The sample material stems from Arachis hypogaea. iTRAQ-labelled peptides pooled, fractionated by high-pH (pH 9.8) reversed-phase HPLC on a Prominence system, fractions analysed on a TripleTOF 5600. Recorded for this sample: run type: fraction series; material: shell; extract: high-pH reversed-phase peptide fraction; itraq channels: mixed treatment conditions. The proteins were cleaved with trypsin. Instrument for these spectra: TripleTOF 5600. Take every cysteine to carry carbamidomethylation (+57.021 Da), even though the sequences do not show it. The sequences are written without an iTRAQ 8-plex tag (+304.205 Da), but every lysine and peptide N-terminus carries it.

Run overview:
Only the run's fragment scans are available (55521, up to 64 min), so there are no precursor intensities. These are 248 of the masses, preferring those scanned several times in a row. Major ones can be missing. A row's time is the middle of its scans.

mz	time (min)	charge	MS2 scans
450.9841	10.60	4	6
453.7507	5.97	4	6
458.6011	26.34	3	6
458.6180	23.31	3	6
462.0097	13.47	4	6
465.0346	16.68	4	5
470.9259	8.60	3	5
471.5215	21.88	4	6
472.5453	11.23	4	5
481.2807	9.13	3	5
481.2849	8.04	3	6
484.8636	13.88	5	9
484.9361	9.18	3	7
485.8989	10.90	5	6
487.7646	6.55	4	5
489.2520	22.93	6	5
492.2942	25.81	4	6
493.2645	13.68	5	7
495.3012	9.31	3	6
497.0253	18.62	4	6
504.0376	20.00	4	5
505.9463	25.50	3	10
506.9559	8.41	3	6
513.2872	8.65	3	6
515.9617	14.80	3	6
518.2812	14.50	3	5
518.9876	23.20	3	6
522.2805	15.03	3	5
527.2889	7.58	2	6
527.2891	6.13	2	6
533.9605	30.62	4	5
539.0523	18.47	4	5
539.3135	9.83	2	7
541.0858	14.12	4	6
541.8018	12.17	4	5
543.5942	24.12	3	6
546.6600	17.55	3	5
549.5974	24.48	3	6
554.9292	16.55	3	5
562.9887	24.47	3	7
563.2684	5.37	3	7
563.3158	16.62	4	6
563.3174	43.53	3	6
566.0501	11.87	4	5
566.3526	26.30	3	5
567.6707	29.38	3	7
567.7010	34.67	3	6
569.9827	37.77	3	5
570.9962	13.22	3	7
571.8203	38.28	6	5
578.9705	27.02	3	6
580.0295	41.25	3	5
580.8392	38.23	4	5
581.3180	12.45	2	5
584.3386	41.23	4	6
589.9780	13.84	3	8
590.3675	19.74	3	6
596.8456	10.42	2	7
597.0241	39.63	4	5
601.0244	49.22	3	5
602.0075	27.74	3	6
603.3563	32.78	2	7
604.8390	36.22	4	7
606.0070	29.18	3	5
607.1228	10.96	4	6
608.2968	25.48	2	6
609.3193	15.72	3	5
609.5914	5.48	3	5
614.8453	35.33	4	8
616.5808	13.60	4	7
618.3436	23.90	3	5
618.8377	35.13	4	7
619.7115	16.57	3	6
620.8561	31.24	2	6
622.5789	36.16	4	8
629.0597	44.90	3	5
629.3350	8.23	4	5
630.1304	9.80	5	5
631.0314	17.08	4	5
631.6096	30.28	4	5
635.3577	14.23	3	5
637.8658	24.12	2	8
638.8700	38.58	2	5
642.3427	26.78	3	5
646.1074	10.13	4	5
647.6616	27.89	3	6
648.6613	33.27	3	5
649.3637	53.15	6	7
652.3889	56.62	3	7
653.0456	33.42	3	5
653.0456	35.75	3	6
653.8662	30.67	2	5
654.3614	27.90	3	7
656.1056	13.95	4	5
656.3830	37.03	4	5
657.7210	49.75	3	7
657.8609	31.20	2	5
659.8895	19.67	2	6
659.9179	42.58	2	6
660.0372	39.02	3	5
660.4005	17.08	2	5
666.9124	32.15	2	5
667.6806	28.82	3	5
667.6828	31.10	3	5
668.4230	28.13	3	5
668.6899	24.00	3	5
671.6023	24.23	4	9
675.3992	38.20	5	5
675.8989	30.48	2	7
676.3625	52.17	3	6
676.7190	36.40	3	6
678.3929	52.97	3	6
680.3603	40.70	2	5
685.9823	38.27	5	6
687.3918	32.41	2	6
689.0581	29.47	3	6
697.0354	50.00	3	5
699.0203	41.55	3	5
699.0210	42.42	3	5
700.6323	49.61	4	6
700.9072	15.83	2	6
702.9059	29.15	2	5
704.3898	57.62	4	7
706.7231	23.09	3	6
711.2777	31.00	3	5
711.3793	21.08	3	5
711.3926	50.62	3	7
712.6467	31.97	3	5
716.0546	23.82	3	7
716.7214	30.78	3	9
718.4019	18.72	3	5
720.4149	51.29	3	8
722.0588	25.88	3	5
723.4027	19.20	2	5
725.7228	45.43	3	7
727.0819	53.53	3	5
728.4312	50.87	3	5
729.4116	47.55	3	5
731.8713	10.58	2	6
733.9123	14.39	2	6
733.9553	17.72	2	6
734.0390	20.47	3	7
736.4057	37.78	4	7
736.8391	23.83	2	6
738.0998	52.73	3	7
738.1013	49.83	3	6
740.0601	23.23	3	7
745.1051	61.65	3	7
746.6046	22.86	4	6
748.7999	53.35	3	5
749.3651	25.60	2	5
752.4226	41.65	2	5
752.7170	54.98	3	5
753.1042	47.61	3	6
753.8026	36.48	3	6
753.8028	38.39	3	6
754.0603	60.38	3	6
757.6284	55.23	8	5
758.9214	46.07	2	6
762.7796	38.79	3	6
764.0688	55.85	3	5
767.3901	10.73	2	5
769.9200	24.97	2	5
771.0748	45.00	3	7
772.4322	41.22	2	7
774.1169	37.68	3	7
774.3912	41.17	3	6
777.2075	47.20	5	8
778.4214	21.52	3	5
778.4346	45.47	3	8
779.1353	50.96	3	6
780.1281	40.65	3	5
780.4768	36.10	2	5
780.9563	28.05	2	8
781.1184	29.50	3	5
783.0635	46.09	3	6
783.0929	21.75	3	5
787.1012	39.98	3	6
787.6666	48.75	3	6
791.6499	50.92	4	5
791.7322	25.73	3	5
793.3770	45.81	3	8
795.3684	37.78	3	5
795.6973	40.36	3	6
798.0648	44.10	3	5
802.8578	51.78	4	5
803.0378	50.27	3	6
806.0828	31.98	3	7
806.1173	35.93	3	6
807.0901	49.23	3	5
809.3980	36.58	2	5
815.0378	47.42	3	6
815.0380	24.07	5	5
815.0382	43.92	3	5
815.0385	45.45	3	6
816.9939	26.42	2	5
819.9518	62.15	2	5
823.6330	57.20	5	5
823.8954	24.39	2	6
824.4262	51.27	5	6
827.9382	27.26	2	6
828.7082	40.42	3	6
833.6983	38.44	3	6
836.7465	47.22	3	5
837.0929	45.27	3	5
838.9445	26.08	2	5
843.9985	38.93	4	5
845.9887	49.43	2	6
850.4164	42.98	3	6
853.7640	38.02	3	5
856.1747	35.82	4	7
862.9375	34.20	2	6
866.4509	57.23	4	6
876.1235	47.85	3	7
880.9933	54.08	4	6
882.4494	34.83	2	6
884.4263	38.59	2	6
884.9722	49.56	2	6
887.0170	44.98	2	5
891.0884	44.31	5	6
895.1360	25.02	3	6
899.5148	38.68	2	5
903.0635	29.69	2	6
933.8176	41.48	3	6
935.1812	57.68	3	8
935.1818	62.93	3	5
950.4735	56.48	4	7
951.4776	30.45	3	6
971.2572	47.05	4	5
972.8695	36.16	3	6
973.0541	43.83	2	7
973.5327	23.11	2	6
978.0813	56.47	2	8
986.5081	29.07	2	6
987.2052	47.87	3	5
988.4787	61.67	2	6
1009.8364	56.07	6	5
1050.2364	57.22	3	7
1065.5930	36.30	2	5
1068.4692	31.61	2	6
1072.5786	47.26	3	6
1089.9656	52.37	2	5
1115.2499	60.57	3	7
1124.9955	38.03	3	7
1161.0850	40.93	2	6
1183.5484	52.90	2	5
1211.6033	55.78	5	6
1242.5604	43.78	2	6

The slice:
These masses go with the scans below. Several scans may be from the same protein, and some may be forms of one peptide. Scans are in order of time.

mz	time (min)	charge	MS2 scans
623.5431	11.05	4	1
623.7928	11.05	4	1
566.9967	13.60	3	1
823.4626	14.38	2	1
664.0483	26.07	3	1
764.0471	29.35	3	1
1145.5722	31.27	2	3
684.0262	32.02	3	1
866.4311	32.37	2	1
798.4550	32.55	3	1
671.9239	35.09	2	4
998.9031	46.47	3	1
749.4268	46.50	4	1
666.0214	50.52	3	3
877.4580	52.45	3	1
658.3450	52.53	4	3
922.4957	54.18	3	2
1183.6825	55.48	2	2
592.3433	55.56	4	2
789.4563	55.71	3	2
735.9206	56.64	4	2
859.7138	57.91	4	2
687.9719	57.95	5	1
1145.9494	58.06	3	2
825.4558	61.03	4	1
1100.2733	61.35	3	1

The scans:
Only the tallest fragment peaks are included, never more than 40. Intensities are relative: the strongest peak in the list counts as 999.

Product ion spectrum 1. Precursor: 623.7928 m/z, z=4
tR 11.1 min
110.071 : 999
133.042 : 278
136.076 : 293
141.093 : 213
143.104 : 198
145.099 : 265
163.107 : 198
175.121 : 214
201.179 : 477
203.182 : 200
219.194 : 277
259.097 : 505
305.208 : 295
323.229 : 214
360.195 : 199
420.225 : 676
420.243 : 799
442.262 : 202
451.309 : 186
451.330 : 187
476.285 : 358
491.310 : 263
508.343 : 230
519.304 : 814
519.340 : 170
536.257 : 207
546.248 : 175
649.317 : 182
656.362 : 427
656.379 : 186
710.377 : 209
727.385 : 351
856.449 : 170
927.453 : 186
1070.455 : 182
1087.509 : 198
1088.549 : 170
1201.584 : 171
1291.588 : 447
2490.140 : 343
Likeliest peptide: DVHMGSCAELCAENHSITR at M+1
Confidence: very high, 99%
Runners-up: none found
From: Acetoacetyl-coenzyme A thiolase (ACAT, A0A0R4UZT6)
Fragment assignments: 110.071 imm H, 133.042 imm C(cam), 175.121 y1, 420.243 b1, 476.285 y4, 491.310 a2, 519.304 b2, 546.248 b7++, 656.362 b3, 727.385 y6, 927.453 y8, 1070.455 y9-NH3, 1087.509 y9, 1291.588 b9

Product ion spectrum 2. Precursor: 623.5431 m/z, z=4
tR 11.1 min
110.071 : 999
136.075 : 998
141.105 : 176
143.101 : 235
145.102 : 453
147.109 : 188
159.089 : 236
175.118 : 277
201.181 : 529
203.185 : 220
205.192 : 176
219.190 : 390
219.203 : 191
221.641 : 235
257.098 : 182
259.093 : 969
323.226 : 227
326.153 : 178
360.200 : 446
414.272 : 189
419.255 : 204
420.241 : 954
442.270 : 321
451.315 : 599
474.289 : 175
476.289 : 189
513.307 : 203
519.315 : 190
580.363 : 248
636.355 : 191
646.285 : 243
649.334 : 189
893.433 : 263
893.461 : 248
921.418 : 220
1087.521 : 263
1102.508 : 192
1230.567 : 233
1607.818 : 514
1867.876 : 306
Likeliest peptide: DVHMGSCAELCAENHSITR
Confidence: high, 90%
Runners-up: none found
From: Acetoacetyl-coenzyme A thiolase (ACAT, A0A0R4UZT6)
Fragment assignments: 110.071 imm H, 175.118 y1, 420.241 b1, 476.289 y4, 519.315 b2, 646.285 b9++

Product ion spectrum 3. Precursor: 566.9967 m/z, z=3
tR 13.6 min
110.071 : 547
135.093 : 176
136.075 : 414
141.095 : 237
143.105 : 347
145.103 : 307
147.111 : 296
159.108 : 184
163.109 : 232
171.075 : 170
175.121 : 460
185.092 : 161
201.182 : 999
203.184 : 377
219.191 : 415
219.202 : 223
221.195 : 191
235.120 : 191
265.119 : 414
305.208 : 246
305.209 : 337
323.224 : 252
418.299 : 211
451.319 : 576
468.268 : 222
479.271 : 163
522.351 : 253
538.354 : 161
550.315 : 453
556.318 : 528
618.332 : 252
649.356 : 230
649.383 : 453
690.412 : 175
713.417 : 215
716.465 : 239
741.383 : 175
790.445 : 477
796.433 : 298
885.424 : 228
Likeliest peptide: SSAVFIPHGPGAVR
Confidence: very high, 98%
Runners-up: none found
From: Band 7 domain-containing protein (Ahy_A04g017727, A0A445DBZ0)
Fragment assignments: 110.071 imm H, 175.121 y1, 479.271 b2, 550.315 b3, 556.318 y6, 649.356 b10++, 649.383 b4, 790.445 y8

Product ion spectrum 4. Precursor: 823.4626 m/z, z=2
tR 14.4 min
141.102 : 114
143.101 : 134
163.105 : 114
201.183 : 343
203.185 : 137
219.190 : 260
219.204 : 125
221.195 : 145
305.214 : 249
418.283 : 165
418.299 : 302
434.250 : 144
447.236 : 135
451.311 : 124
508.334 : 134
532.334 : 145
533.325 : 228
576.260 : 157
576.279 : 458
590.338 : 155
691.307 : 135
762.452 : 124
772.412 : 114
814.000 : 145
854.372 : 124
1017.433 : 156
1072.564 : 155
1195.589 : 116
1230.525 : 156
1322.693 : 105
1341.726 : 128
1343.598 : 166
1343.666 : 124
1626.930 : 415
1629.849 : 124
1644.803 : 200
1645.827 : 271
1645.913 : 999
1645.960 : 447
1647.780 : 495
Likeliest peptide: IDTYSPVDK
Confidence: very low, 30%
Runners-up: none found
From: J domain-containing protein (Ahy_A08g041303, A0A445C2B4), if the peptide is right
Fragment assignments: 305.214 whole tag, 418.299 b1, 451.311 y1, 533.325 b2, 762.452 y4

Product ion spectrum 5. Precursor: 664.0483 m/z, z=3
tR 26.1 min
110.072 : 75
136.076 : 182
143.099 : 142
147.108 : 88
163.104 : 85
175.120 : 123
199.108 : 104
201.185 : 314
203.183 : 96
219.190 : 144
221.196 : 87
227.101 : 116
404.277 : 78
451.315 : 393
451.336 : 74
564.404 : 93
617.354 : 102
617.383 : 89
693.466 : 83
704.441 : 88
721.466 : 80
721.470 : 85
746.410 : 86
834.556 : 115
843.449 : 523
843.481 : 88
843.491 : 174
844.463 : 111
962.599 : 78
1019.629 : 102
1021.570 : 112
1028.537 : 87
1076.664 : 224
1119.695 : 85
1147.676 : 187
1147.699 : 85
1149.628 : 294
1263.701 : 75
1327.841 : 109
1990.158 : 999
Likeliest peptide: RFLIAGGGAPEIELSR
Confidence: very high, 99%
Runners-up: none found
From: T-complex protein 1 subunit delta (Ahy_B03g062418, A0A444ZUB2)
Fragment assignments: 175.120 y1, 617.354 y5, 693.466 a3, 704.441 b3-NH3, 721.466 b3, 746.410 y6, 834.556 b4, 843.449 y7, 962.599 b6, 1019.629 b7, 1028.537 y10, 1076.664 b8, 1119.695 a9, 1147.699 b9

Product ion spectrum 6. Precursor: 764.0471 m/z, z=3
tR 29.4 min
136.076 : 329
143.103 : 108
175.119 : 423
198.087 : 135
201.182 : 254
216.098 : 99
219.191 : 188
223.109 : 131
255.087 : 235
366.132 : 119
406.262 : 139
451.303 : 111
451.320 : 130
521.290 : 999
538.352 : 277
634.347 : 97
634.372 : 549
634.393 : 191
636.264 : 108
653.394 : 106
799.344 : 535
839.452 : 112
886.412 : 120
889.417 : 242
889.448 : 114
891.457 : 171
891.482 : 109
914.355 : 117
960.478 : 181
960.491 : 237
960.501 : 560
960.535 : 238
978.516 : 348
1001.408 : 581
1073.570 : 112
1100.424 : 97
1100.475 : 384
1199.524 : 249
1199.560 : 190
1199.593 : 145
Likeliest peptide: TDIEQSIVVSDYSQMDR
Confidence: very high, 99%
Runners-up: none found
From: T-complex protein 1 subunit delta (Ahy_B03g062418, A0A444ZUB2)
Fragment assignments: 136.076 imm Y, 175.119 y1, 198.087 int QS-H2O, 216.098 int QS, 366.132 int SDY, 406.262 b1, 521.290 b2, 634.372 b3, 636.264 y5, 799.344 y6, 891.482 b5, 914.355 y7, 960.491 b6-H2O, 978.516 b6, 1001.408 y8, 1073.570 b7-H2O, 1100.475 y9, 1199.524 y10

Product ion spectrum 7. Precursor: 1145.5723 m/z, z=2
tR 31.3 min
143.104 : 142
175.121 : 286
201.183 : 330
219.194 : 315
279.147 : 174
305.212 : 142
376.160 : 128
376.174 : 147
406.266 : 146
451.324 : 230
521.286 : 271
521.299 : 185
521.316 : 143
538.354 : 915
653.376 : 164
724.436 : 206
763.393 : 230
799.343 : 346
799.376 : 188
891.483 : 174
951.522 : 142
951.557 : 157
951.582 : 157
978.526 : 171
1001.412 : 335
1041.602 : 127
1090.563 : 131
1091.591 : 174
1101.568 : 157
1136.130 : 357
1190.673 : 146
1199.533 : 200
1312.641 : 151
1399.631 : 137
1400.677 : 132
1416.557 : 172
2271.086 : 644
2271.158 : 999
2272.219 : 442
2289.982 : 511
Same neutral mass as scan 6, in a different charge state, but 2 min later. Recurring here: that scan's b1, b2, b5, b6, y1, y6, y8 and y10.
Likeliest peptide: TDIEQSIVVSDYSQMDR
Confidence: very high, 99%
Runners-up: none found
From: T-complex protein 1 subunit delta (Ahy_B03g062418, A0A444ZUB2)
Fragment assignments: 175.121 y1, 406.266 b1, 521.286 b2, 799.343 y6, 891.483 b5, 978.526 b6, 1001.412 y8, 1091.591 b7, 1190.673 b8, 1199.533 y10, 1312.641 y11, 1399.631 y12

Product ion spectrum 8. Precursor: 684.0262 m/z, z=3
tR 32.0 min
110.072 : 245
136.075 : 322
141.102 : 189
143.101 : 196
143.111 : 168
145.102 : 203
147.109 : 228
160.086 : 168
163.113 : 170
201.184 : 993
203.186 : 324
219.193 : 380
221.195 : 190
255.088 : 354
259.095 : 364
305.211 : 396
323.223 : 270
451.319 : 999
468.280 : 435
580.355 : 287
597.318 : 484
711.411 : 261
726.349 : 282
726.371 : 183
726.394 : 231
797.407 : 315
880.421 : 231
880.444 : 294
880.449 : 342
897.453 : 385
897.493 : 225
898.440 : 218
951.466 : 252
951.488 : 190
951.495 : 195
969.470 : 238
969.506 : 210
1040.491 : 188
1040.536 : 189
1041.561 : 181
Likeliest peptide: YEEATAALGEMEK
Confidence: very high, 99%
Runners-up: none found
From: TBC1 domain family member 9B (Ahy_B09g099491, A0A444XU18)
Fragment assignments: 136.075 imm Y, 259.095 int EE, 305.211 whole tag, 451.319 y1, 468.280 b1, 580.355 y2, 597.318 b2, 711.411 y3, 726.371 b3, 797.407 b4, 880.444 b5-H2O, 897.453 y5, 898.440 b5, 951.466 b6-H2O, 969.470 b6, 1040.536 b7

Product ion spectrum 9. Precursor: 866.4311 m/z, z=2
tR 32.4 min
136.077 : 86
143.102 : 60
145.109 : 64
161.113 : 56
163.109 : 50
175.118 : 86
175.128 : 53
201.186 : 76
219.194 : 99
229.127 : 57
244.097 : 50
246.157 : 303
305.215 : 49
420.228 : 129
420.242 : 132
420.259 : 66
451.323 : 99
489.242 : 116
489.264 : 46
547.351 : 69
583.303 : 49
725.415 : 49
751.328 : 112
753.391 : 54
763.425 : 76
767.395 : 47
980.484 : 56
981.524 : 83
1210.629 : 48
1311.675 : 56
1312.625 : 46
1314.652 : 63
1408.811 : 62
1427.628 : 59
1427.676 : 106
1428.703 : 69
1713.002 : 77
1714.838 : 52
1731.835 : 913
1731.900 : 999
Likeliest peptide: DYGILDFDAGDAR
Confidence: very high, 99%
Runners-up: none found
From: Nuclear pore protein (Ahy_A08g040229, A0A445BYJ1)
Fragment assignments: 136.077 imm Y, 175.118 y1, 229.127 y2-NH3, 246.157 y2, 305.215 whole tag, 420.242 b1, 489.242 y5, 583.303 b2, 751.328 y7, 981.524 b6, 1312.625 y12, 1314.652 b9

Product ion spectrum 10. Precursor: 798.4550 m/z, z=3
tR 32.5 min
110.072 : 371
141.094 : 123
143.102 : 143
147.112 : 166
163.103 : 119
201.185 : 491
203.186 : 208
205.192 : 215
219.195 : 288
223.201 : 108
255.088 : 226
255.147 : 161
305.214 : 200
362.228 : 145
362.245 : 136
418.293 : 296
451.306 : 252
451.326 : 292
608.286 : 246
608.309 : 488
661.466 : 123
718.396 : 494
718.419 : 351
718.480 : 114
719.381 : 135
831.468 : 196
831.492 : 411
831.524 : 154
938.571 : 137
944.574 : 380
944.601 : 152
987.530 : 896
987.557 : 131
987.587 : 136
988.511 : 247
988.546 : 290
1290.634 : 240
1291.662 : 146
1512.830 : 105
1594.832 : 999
Likeliest peptide: LNADILVMGSHGYGPIK
Confidence: very high, 99%
Runners-up: none found
From: UspA domain-containing protein (Ahy_A09g044815, A0A445BKW2)
Fragment assignments: 110.072 imm H, 305.214 whole tag, 418.293 b1, 451.326 y1, 661.466 y3, 718.396 b4, 718.480 y4, 719.381 b11-H2O++, 831.492 b5, 938.571 y6, 944.574 b6, 988.546 y16++, 1512.830 b12

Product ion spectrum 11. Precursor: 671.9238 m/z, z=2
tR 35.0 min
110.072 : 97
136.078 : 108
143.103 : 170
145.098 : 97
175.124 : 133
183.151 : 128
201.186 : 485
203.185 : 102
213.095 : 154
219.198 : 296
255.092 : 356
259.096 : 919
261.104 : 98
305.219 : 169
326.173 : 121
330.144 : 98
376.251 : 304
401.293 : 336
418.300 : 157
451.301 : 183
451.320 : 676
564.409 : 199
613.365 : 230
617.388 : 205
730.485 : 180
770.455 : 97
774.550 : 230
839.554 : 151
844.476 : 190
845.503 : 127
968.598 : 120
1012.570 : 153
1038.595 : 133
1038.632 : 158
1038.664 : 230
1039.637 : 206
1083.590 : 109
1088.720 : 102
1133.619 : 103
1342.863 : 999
Likeliest peptide: AQLIPDIIR
Confidence: high, 95%
Runners-up: none found
From: DEAD-box ATP-dependent RNA helicase 7 (Ahy_A05g023890, A0A445D5G6)
Fragment assignments: 376.251 b1, 401.293 y3, 613.365 y5, 617.388 b3, 730.485 b4, 1038.632 b7-NH3

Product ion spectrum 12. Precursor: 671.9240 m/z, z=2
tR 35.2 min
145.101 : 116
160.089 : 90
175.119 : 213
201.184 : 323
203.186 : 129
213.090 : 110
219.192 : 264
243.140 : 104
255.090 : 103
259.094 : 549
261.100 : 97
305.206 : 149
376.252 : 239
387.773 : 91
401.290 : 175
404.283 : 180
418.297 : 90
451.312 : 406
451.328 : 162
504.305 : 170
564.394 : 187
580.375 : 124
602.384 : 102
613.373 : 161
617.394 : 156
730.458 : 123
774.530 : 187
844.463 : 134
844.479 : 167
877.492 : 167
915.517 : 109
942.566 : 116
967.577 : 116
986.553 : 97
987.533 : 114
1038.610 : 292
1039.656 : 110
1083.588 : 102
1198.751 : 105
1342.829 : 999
The same precursor as scan 11 and at about the same time. Shared peaks include scan 11's b1, b3, y3 and y5.
Likeliest peptide: AQLIPDIIR
Confidence: very high, 98%
Runners-up: none found
From: DEAD-box ATP-dependent RNA helicase 7 (Ahy_A05g023890, A0A445D5G6)
Fragment assignments: 175.119 y1, 376.252 b1, 401.290 y3, 504.305 b2, 613.373 y5, 617.394 b3, 942.566 b6, 967.577 y8, 1038.610 b7-NH3

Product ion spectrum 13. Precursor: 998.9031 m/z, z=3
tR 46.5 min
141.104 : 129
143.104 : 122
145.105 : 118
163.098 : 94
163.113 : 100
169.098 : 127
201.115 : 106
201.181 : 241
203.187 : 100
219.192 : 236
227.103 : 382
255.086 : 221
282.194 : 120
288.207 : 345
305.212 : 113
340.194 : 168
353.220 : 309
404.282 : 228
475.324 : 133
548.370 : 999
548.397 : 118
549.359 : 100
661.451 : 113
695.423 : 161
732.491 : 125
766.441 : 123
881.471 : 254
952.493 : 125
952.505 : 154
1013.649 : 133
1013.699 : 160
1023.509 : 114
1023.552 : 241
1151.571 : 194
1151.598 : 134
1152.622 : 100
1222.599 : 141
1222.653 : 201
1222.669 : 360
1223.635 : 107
Likeliest peptide: VAGYADAAQAPELFTTAPALAIPK
Confidence: very high, 99%
Runners-up: none found
From: Acetoacetyl-coenzyme A thiolase (ACAT, A0A0R4UZT6)
Fragment assignments: 305.212 whole tag, 353.220 int APAL, 404.282 b1, 475.324 b2, 548.370 y2, 661.451 y3, 732.491 y4, 766.441 b5, 881.471 b6, 952.505 b7, 1013.649 y7, 1023.552 b8, 1151.598 b9, 1222.653 b10

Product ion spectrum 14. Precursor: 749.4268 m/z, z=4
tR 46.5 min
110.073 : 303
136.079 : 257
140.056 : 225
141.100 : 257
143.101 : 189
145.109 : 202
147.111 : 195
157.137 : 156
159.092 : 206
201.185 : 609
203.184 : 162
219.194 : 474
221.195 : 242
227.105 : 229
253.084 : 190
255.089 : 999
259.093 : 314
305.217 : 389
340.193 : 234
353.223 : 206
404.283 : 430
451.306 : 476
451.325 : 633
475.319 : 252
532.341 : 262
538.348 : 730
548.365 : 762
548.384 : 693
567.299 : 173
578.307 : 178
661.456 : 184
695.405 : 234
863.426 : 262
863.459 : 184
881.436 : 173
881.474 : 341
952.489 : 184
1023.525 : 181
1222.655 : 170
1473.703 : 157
Same neutral mass as scan 13, at another charge and at about the same time. Recurring here: that scan's b1, b2, b6, b7, b10, y2 and y3.
Likeliest peptide: VAGYADAAQAPELFTTAPALAIPK
Confidence: high, 90%
Runners-up: none found
From: Acetoacetyl-coenzyme A thiolase (ACAT, A0A0R4UZT6)
Fragment assignments: 136.079 imm Y, 404.283 b1, 451.325 y1, 475.319 b2, 532.341 b3, 548.365 y2, 661.456 y3, 695.405 b4, 863.459 b6-H2O, 881.474 b6, 952.489 b7, 1023.525 b8, 1222.655 b10

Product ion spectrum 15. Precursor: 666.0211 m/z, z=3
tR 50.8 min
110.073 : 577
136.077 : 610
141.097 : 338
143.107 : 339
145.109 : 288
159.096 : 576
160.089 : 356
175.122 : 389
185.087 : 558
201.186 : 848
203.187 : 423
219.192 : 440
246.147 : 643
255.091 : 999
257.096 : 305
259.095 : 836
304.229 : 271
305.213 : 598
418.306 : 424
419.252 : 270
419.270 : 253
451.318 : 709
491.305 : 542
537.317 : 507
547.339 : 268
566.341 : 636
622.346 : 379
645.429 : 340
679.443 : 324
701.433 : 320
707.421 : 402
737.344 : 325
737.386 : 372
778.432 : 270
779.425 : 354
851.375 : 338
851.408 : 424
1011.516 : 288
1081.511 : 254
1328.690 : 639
Likeliest peptide: unassigned

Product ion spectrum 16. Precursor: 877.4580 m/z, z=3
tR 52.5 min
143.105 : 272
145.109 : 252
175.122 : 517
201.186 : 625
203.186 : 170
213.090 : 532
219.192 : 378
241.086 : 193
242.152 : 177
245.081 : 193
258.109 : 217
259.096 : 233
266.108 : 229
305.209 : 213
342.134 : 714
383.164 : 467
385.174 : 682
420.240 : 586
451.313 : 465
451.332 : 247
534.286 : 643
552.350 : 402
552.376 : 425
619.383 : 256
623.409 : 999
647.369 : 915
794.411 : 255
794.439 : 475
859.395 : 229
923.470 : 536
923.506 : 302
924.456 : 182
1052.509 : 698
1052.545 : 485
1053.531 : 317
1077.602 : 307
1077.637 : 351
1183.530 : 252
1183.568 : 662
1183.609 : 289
Likeliest peptide: DNLFEEMLQEPDEIATK
Confidence: very high, 99%
Runners-up: none found
From: Dynamin-related protein 3A (Ahy_B10g101201, A0A444WZ08)
Fragment assignments: 242.152 int LQ, 258.109 int QE, 259.096 int EE, 420.240 b1, 451.313 y1, 534.286 b2, 552.376 y2, 619.383 a3, 623.409 y3, 647.369 b3, 794.439 b4, 923.470 b5, 1052.509 b6, 1077.602 y7, 1183.568 b7

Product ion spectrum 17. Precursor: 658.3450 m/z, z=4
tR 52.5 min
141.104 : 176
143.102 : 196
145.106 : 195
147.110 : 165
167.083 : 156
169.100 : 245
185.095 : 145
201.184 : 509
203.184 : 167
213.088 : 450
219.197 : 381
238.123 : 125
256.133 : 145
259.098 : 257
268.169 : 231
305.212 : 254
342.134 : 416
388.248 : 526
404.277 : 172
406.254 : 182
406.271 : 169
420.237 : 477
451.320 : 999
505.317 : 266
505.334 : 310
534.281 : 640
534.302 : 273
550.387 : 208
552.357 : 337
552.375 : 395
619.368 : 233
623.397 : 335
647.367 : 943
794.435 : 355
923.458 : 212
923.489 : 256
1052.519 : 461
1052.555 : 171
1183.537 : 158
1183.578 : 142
Same neutral mass as scan 16, in a different charge state and at about the same time. Recurring here: scan 16's b3, b4, b5, b6, b7, y1, y2 and y3.
Likeliest peptide: DNLFEEMLQEPDEIATK
Confidence: very high, 99%
Runners-up: none found
From: Dynamin-related protein 3A (Ahy_B10g101201, A0A444WZ08)
Fragment assignments: 213.088 int PD, 268.169 y2-NH3++, 305.212 whole tag, 420.237 b1, 451.320 y1, 534.281 b2, 552.375 y2, 619.368 a3, 623.397 y3, 647.367 b3, 794.435 b4, 923.489 b5, 1052.519 b6, 1183.578 b7

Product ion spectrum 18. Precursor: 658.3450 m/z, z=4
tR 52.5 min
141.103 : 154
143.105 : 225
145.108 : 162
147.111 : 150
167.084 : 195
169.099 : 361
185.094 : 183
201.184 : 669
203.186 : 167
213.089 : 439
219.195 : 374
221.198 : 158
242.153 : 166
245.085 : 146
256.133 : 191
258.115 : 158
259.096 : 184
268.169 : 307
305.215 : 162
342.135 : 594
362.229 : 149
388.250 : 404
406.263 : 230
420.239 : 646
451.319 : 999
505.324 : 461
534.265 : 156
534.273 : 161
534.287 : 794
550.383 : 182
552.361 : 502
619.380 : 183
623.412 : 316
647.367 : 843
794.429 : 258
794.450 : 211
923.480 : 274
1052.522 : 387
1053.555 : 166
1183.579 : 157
The same precursor as scan 17 and at about the same time. Shared peaks include that scan's b2, b3, b4, b5, b6, b7, y1 and y2.
Likeliest peptide: DNLFEEMLQEPDEIATK
Confidence: very high, 99%
Runners-up: none found
From: Dynamin-related protein 3A (Ahy_B10g101201, A0A444WZ08)
Fragment assignments: 185.094 int PD-CO, 213.089 int PD, 268.169 y2-NH3++, 305.215 whole tag, 420.239 b1, 451.319 y1, 534.287 b2, 552.361 y2, 619.380 a3, 623.412 y3, 647.367 b3, 794.429 b4, 923.480 b5, 1052.522 b6, 1183.579 b7

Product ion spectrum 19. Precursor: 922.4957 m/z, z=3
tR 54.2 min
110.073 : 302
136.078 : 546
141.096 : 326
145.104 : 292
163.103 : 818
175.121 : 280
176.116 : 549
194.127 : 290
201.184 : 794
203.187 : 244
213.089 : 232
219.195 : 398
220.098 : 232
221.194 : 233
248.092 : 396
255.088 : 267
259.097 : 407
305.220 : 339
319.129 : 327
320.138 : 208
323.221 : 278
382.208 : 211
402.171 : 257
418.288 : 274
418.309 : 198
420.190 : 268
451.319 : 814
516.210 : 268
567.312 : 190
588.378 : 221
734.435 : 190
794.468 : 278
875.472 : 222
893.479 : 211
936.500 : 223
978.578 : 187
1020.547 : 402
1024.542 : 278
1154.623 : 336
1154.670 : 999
Likeliest peptide: AVMAESMLEATLQYQSGQAK at M+1
Confidence: very low, 30%
Runners-up: none found
From: TBC1 domain family member 9B (Ahy_B09g099491, A0A444XU18), if the peptide is right
Fragment assignments: 136.078 imm Y, 451.319 y1, 794.468 y5, 875.472 b6-H2O, 893.479 b6, 936.500 y14++

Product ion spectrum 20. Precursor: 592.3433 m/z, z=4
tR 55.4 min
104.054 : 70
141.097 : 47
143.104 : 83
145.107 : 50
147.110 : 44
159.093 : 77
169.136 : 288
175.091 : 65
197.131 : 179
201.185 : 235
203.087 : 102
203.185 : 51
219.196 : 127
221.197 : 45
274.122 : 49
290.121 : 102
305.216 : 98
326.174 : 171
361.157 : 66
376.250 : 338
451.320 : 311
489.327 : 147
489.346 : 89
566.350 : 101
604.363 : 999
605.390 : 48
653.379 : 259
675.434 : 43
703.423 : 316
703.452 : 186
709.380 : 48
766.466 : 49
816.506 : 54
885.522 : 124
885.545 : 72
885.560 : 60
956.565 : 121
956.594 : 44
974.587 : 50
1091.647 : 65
Likeliest peptide: ALDVLSAMAVPVELSDK
Confidence: very high, 99%
Runners-up: none found
From: T-complex protein 1 subunit delta (Ahy_B03g062418, A0A444ZUB2)
Fragment assignments: 104.054 imm M, 175.091 int AM-CO, 197.131 int VP, 203.087 int AM, 274.122 int AMA, 305.216 whole tag, 326.174 int PVE, 361.157 int SAMA, 376.250 b1, 451.320 y1, 489.327 b2, 566.350 y2, 604.363 b3, 653.379 y3, 675.434 a4, 703.423 b4, 766.466 y4, 816.506 b5, 885.545 b6-H2O, 956.565 b7-H2O, 974.587 b7

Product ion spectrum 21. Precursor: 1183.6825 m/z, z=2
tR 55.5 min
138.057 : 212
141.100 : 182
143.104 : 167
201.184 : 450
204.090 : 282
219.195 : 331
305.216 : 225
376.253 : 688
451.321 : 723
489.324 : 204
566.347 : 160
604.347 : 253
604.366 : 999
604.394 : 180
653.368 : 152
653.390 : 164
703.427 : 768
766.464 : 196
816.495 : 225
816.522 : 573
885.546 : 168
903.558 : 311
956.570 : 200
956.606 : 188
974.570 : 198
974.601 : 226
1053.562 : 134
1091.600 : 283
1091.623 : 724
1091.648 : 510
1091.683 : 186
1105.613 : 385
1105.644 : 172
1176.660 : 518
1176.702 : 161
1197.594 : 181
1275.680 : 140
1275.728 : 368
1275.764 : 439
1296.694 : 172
Same neutral mass as scan 20, in a different charge state and at about the same time. Recurring here: that scan's b3, b4, b5, b7, y1, y2, y3 and y4.
Likeliest peptide: ALDVLSAMAVPVELSDK
Confidence: very high, 99%
Runners-up: none found
From: T-complex protein 1 subunit delta (Ahy_B03g062418, A0A444ZUB2)
Fragment assignments: 376.253 b1, 451.321 y1, 566.347 y2, 604.366 b3, 653.368 y3, 703.427 b4, 766.464 y4, 816.522 b5, 885.546 b6-H2O, 903.558 b6, 956.570 b7-H2O, 974.570 b7, 1091.623 y7, 1105.613 b8, 1176.660 b9, 1275.728 b10

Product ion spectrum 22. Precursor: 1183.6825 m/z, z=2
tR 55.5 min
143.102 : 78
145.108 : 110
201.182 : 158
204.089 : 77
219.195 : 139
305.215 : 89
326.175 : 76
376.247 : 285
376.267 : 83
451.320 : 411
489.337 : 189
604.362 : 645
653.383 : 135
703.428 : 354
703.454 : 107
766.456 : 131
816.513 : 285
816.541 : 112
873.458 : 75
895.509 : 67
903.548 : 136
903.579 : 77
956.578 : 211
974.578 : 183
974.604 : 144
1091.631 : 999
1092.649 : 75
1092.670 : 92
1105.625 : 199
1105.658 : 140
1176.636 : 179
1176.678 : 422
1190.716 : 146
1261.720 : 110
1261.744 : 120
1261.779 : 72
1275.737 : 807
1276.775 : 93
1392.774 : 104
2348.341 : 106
Same precursor as scan 21 and at about the same time. The peaks in common include that scan's b7, b8, b9, b10, y1, y3, y4 and y7.
Likeliest peptide: ALDVLSAMAVPVELSDK
Confidence: very high, 99%
Runners-up: none found
From: T-complex protein 1 subunit delta (Ahy_B03g062418, A0A444ZUB2)
Fragment assignments: 305.215 whole tag, 376.247 b1, 451.320 y1, 489.337 b2, 604.362 b3, 653.383 y3, 703.428 b4, 766.456 y4, 816.513 b5, 895.509 y5, 903.548 b6, 956.578 b7-H2O, 974.578 b7, 1091.631 y7, 1105.625 b8, 1176.678 b9, 1190.716 y8, 1261.720 y9, 1275.737 b10, 1392.774 y10

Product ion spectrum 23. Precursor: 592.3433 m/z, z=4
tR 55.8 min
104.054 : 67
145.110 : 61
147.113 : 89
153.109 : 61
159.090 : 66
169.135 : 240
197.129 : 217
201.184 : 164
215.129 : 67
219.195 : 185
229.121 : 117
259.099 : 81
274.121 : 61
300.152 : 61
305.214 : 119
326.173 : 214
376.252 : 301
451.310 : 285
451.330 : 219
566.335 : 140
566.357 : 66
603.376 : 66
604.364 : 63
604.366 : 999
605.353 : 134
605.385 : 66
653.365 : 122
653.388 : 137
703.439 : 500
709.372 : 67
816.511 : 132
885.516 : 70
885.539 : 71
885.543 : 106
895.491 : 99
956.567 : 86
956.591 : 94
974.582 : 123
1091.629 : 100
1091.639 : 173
The same precursor as scan 20 and at about the same time. The peaks in common include that scan's b1, b3, b4, b5, b7, y1 and y3.
Likeliest peptide: ALDVLSAMAVPVELSDK
Confidence: very high, 99%
Runners-up: none found
From: T-complex protein 1 subunit delta (Ahy_B03g062418, A0A444ZUB2)
Fragment assignments: 104.054 imm M, 274.121 int AMA, 305.214 whole tag, 326.173 int PVE, 376.252 b1, 451.310 y1, 566.335 y2, 604.364 b3, 653.388 y3, 703.439 b4, 816.511 b5, 885.539 b6-H2O, 895.491 y5, 956.567 b7-H2O, 974.582 b7, 1091.629 y7

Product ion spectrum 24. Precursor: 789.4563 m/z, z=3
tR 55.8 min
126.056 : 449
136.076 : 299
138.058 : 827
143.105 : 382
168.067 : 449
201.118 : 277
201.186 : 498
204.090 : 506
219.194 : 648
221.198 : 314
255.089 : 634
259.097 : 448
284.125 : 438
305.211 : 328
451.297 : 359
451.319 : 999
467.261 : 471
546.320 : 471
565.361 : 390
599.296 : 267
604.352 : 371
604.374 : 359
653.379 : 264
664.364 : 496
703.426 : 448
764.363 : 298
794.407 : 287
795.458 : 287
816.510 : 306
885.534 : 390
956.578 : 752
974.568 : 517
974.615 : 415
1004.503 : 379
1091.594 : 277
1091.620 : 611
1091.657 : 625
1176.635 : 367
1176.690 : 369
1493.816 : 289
The same neutral mass as scan 20, in a different charge state and at about the same time. The peaks in common include that scan's b3, b4, b5, b7, y1 and y3.
Likeliest peptide: ALDVLSAMAVPVELSDK
Confidence: high, 90%
Runners-up: none found
From: T-complex protein 1 subunit delta (Ahy_B03g062418, A0A444ZUB2)
Fragment assignments: 305.211 whole tag, 451.319 y1, 546.320 y7++, 604.352 b3, 653.379 y3, 703.426 b4, 816.510 b5, 885.534 b6-H2O, 956.578 b7-H2O, 974.568 b7, 1091.620 y7

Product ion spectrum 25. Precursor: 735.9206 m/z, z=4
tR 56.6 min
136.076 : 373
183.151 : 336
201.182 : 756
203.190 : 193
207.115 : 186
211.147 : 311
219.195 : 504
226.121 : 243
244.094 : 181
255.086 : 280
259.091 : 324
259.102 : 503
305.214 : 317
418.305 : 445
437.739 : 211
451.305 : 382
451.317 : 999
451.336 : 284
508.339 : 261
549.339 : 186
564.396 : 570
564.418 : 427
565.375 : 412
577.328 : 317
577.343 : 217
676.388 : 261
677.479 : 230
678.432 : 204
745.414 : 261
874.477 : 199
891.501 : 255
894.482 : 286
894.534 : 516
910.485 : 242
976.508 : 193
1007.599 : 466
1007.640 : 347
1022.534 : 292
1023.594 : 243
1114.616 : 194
Likeliest peptide: IFISELIVDQMSPQTQEIIK
Confidence: high, 90%
Runners-up: none found
From: 2-oxoadipate dioxygenase/decarboxylase (Ahy_A05g025738, A0A445D9A5)
Fragment assignments: 305.214 whole tag, 418.305 b1, 451.317 y1, 564.396 y2, 565.375 b2, 677.479 y3, 894.534 b5, 1007.599 b6

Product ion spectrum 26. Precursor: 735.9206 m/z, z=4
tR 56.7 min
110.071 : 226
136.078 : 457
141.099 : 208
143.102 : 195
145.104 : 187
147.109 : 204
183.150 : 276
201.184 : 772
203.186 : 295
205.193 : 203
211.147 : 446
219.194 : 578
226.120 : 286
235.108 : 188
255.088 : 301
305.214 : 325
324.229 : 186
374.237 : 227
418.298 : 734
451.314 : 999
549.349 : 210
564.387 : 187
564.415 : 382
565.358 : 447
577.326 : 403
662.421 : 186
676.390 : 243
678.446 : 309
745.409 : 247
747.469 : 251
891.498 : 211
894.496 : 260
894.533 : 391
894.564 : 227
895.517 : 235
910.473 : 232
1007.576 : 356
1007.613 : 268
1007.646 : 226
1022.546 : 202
Same precursor as scan 25 and at about the same time. The peaks in common include that scan's b1, b5, b6 and y1.
Likeliest peptide: IFISELIVDQMSPQTQEIIK
Confidence: high, 90%
Runners-up: none found
From: 2-oxoadipate dioxygenase/decarboxylase (Ahy_A05g025738, A0A445D9A5)
Fragment assignments: 305.214 whole tag, 418.298 b1, 451.314 y1, 565.358 b2, 678.446 b3, 747.469 b4-H2O, 894.533 b5, 1007.613 b6

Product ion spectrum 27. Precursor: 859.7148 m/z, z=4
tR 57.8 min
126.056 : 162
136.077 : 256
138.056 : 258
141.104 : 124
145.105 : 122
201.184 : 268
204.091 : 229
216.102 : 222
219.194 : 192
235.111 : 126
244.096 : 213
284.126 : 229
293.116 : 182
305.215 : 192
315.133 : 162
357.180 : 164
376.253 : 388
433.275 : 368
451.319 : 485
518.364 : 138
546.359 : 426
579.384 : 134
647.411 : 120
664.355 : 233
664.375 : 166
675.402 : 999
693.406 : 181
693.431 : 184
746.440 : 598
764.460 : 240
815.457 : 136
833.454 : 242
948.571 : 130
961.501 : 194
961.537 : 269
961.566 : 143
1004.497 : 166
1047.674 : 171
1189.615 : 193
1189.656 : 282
Likeliest peptide: AGLEASQIDFYEINEAFSVVALANQK
Confidence: very high, 99%
Runners-up: none found
From: Acetoacetyl-coenzyme A thiolase (ACAT, A0A0R4UZT6)
Fragment assignments: 136.077 imm Y, 235.111 int FS, 244.096 int NE, 293.116 int YE, 305.215 whole tag, 315.133 int NEA, 357.180 int QID, 376.253 b1, 433.275 b2, 451.319 y1, 518.364 a3, 546.359 b3, 579.384 y2, 647.411 a4, 675.402 b4, 693.431 y3, 746.440 b5, 764.460 y4, 815.457 b6-H2O, 833.454 b6, 948.571 y6, 961.537 b7, 1047.674 y7, 1189.656 b9

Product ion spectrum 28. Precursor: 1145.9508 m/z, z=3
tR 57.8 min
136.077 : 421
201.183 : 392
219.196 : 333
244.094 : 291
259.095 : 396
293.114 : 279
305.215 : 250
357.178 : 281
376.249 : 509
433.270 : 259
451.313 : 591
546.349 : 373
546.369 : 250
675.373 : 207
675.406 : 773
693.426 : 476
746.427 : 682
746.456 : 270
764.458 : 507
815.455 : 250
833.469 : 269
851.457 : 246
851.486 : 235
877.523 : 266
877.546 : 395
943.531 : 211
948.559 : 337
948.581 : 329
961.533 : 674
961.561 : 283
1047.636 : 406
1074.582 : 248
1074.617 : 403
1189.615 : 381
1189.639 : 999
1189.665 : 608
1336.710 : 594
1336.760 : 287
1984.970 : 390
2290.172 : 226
The same neutral mass as scan 27, at another charge and at about the same time. The peaks in common include that scan's b5, b6, b7, b9, y1, y3, y4 and y6.
Likeliest peptide: AGLEASQIDFYEINEAFSVVALANQK
Confidence: very high, 99%
Runners-up: none found
From: Acetoacetyl-coenzyme A thiolase (ACAT, A0A0R4UZT6)
Fragment assignments: 136.077 imm Y, 244.094 int NE, 293.114 int YE, 305.215 whole tag, 357.178 int QID, 376.249 b1, 433.270 b2, 451.313 y1, 546.349 b3, 675.406 b4, 693.426 y3, 746.427 b5, 764.458 y4, 815.455 b6-H2O, 833.469 b6, 877.546 y5, 943.531 b7-H2O, 948.581 y6, 961.533 b7, 1047.636 y7, 1074.617 b8, 1189.639 b9, 1336.710 b10, 1984.970 b15

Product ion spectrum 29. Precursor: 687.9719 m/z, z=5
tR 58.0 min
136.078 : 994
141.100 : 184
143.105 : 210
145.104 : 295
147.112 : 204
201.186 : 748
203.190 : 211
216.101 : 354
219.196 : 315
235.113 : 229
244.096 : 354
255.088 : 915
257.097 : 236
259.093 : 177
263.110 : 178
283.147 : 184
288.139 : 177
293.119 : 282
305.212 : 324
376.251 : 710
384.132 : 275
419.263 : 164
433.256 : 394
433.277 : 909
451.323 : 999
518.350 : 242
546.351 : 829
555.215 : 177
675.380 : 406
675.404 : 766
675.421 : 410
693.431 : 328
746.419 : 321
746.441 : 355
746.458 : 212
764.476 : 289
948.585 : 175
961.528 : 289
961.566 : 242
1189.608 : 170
Same neutral mass as scan 27, at another charge and at about the same time. Shared peaks include that scan's b3, b4, b5, b7, y1, y3, y4 and y6.
Likeliest peptide: AGLEASQIDFYEINEAFSVVALANQK
Confidence: high, 90%
Runners-up: none found
From: Acetoacetyl-coenzyme A thiolase (ACAT, A0A0R4UZT6)
Fragment assignments: 136.078 imm Y, 216.101 int SQ, 244.096 int NE, 305.212 whole tag, 376.251 b1, 433.277 b2, 451.323 y1, 518.350 a3, 546.351 b3, 555.215 int DFYE, 675.404 b4, 693.431 y3, 746.441 b5, 764.476 y4, 948.585 y6, 961.528 b7

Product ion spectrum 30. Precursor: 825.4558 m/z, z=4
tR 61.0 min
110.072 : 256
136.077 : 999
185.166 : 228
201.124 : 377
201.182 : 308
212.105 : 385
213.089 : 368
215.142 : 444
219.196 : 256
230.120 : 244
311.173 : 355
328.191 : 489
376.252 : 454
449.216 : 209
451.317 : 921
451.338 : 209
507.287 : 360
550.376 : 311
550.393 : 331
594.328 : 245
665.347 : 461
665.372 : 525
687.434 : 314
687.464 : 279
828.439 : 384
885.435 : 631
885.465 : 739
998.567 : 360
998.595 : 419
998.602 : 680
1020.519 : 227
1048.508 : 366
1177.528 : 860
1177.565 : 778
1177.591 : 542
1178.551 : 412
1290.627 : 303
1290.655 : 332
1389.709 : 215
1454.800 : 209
Likeliest peptide: AMSAYGYEIVQTLIVDIEPDVHVK
Confidence: very high, 99%
Runners-up: none found
From: Band 7 domain-containing protein (Ahy_A04g017727, A0A445DBZ0)
Fragment assignments: 110.072 imm H, 136.077 imm Y, 213.089 int PD, 376.252 b1, 449.216 int PDVH, 451.317 y1, 507.287 b2, 550.393 y2, 594.328 b3, 665.347 b4, 687.434 y3, 828.439 b5, 885.435 b6, 998.595 y6, 1020.519 a7, 1048.508 b7, 1177.565 b8, 1290.627 b9, 1389.709 b10, 1454.800 y10

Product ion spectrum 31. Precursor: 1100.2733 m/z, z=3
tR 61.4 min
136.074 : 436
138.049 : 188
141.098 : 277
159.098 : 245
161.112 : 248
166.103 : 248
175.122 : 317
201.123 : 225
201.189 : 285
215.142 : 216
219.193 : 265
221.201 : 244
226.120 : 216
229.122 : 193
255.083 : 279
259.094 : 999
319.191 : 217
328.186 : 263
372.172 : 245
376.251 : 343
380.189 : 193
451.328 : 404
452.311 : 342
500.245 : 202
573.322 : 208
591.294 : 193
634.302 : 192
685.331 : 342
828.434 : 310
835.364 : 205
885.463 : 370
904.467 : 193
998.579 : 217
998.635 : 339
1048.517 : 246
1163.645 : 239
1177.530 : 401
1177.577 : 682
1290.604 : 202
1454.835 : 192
Same neutral mass as scan 30, in a different charge state and at about the same time. The peaks in common include scan 30's b1, b5, b7, y1 and y6.
Likeliest peptide: AMSAYGYEIVQTLIVDIEPDVHVK
Confidence: high, 90%
Runners-up: none found
From: Band 7 domain-containing protein (Ahy_A04g017727, A0A445DBZ0)
Fragment assignments: 136.074 imm Y, 376.251 b1, 451.328 y1, 828.434 b5, 885.463 b6, 998.579 y6, 1048.517 b7, 1177.530 b8, 1454.835 y10

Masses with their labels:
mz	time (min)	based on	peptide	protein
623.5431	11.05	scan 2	DVHMGSCAELCAENHSITR	ACAT
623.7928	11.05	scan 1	DVHMGSCAELCAENHSITR at M+1	ACAT
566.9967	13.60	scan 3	SSAVFIPHGPGAVR	Band 7 domain-containing protein (A0A445DBZ0)
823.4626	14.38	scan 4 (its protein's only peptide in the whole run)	IDTYSPVDK (only a guess)	J domain-containing protein (A0A445C2B4), if the peptide is right (rests on one peptide)
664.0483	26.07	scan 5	RFLIAGGGAPEIELSR	T-complex protein 1 subunit delta (A0A444ZUB2)
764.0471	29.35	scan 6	TDIEQSIVVSDYSQMDR	T-complex protein 1 subunit delta (A0A444ZUB2)
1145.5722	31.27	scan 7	TDIEQSIVVSDYSQMDR	T-complex protein 1 subunit delta (A0A444ZUB2)
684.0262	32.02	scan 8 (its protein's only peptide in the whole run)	YEEATAALGEMEK	TBC1 domain family member 9B (A0A444XU18) (rests on one peptide)
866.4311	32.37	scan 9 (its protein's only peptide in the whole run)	DYGILDFDAGDAR	Nuclear pore protein (A0A445BYJ1) (rests on one peptide)
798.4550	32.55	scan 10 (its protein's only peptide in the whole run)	LNADILVMGSHGYGPIK	UspA domain-containing protein (A0A445BKW2) (rests on one peptide)
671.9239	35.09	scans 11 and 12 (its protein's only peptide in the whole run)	AQLIPDIIR	DEAD-box ATP-dependent RNA helicase 7 (A0A445D5G6) (rests on one peptide)
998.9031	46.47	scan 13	VAGYADAAQAPELFTTAPALAIPK	ACAT
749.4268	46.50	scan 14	VAGYADAAQAPELFTTAPALAIPK	ACAT
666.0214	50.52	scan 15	unknown	-
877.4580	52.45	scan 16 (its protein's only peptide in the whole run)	DNLFEEMLQEPDEIATK	Dynamin-related protein 3A (A0A444WZ08) (rests on one peptide)
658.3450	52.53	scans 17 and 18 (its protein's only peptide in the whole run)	DNLFEEMLQEPDEIATK	Dynamin-related protein 3A (A0A444WZ08) (rests on one peptide)
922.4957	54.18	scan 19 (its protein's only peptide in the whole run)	AVMAESMLEATLQYQSGQAK at M+1 (only a guess)	TBC1 domain family member 9B (A0A444XU18), if the peptide is right (rests on one peptide)
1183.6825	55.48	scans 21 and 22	ALDVLSAMAVPVELSDK	T-complex protein 1 subunit delta (A0A444ZUB2)
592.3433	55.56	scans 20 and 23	ALDVLSAMAVPVELSDK	T-complex protein 1 subunit delta (A0A444ZUB2)
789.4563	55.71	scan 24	ALDVLSAMAVPVELSDK	T-complex protein 1 subunit delta (A0A444ZUB2)
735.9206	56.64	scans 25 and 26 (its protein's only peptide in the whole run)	IFISELIVDQMSPQTQEIIK	2-oxoadipate dioxygenase/decarboxylase (A0A445D9A5) (rests on one peptide)
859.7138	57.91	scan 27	AGLEASQIDFYEINEAFSVVALANQK	ACAT
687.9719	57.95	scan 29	AGLEASQIDFYEINEAFSVVALANQK	ACAT
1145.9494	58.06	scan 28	AGLEASQIDFYEINEAFSVVALANQK	ACAT
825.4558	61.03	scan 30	AMSAYGYEIVQTLIVDIEPDVHVK	Band 7 domain-containing protein (A0A445DBZ0)
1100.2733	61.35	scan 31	AMSAYGYEIVQTLIVDIEPDVHVK	Band 7 domain-containing protein (A0A445DBZ0)

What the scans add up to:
- Scans 1, 2, 13, 14, 27, 28 and 29: 3 peptides of Acetoacetyl-coenzyme A thiolase (ACAT, A0A0R4UZT6). These scans cover residues 164-182, 287-310 and 315-340 of its 404 residues.
- Scans 3, 30 and 31: 2 peptides of Band 7 domain-containing protein (Ahy_A04g017727, A0A445DBZ0). These scans cover residues 210-233 and 330-343 of its 644 residues.
- Scans 5, 6, 7, 20, 21, 22, 23 and 24: 3 peptides of T-complex protein 1 subunit delta (Ahy_B03g062418, A0A444ZUB2). These scans cover residues 138-154, 254-270 and 414-429 of its 534 residues.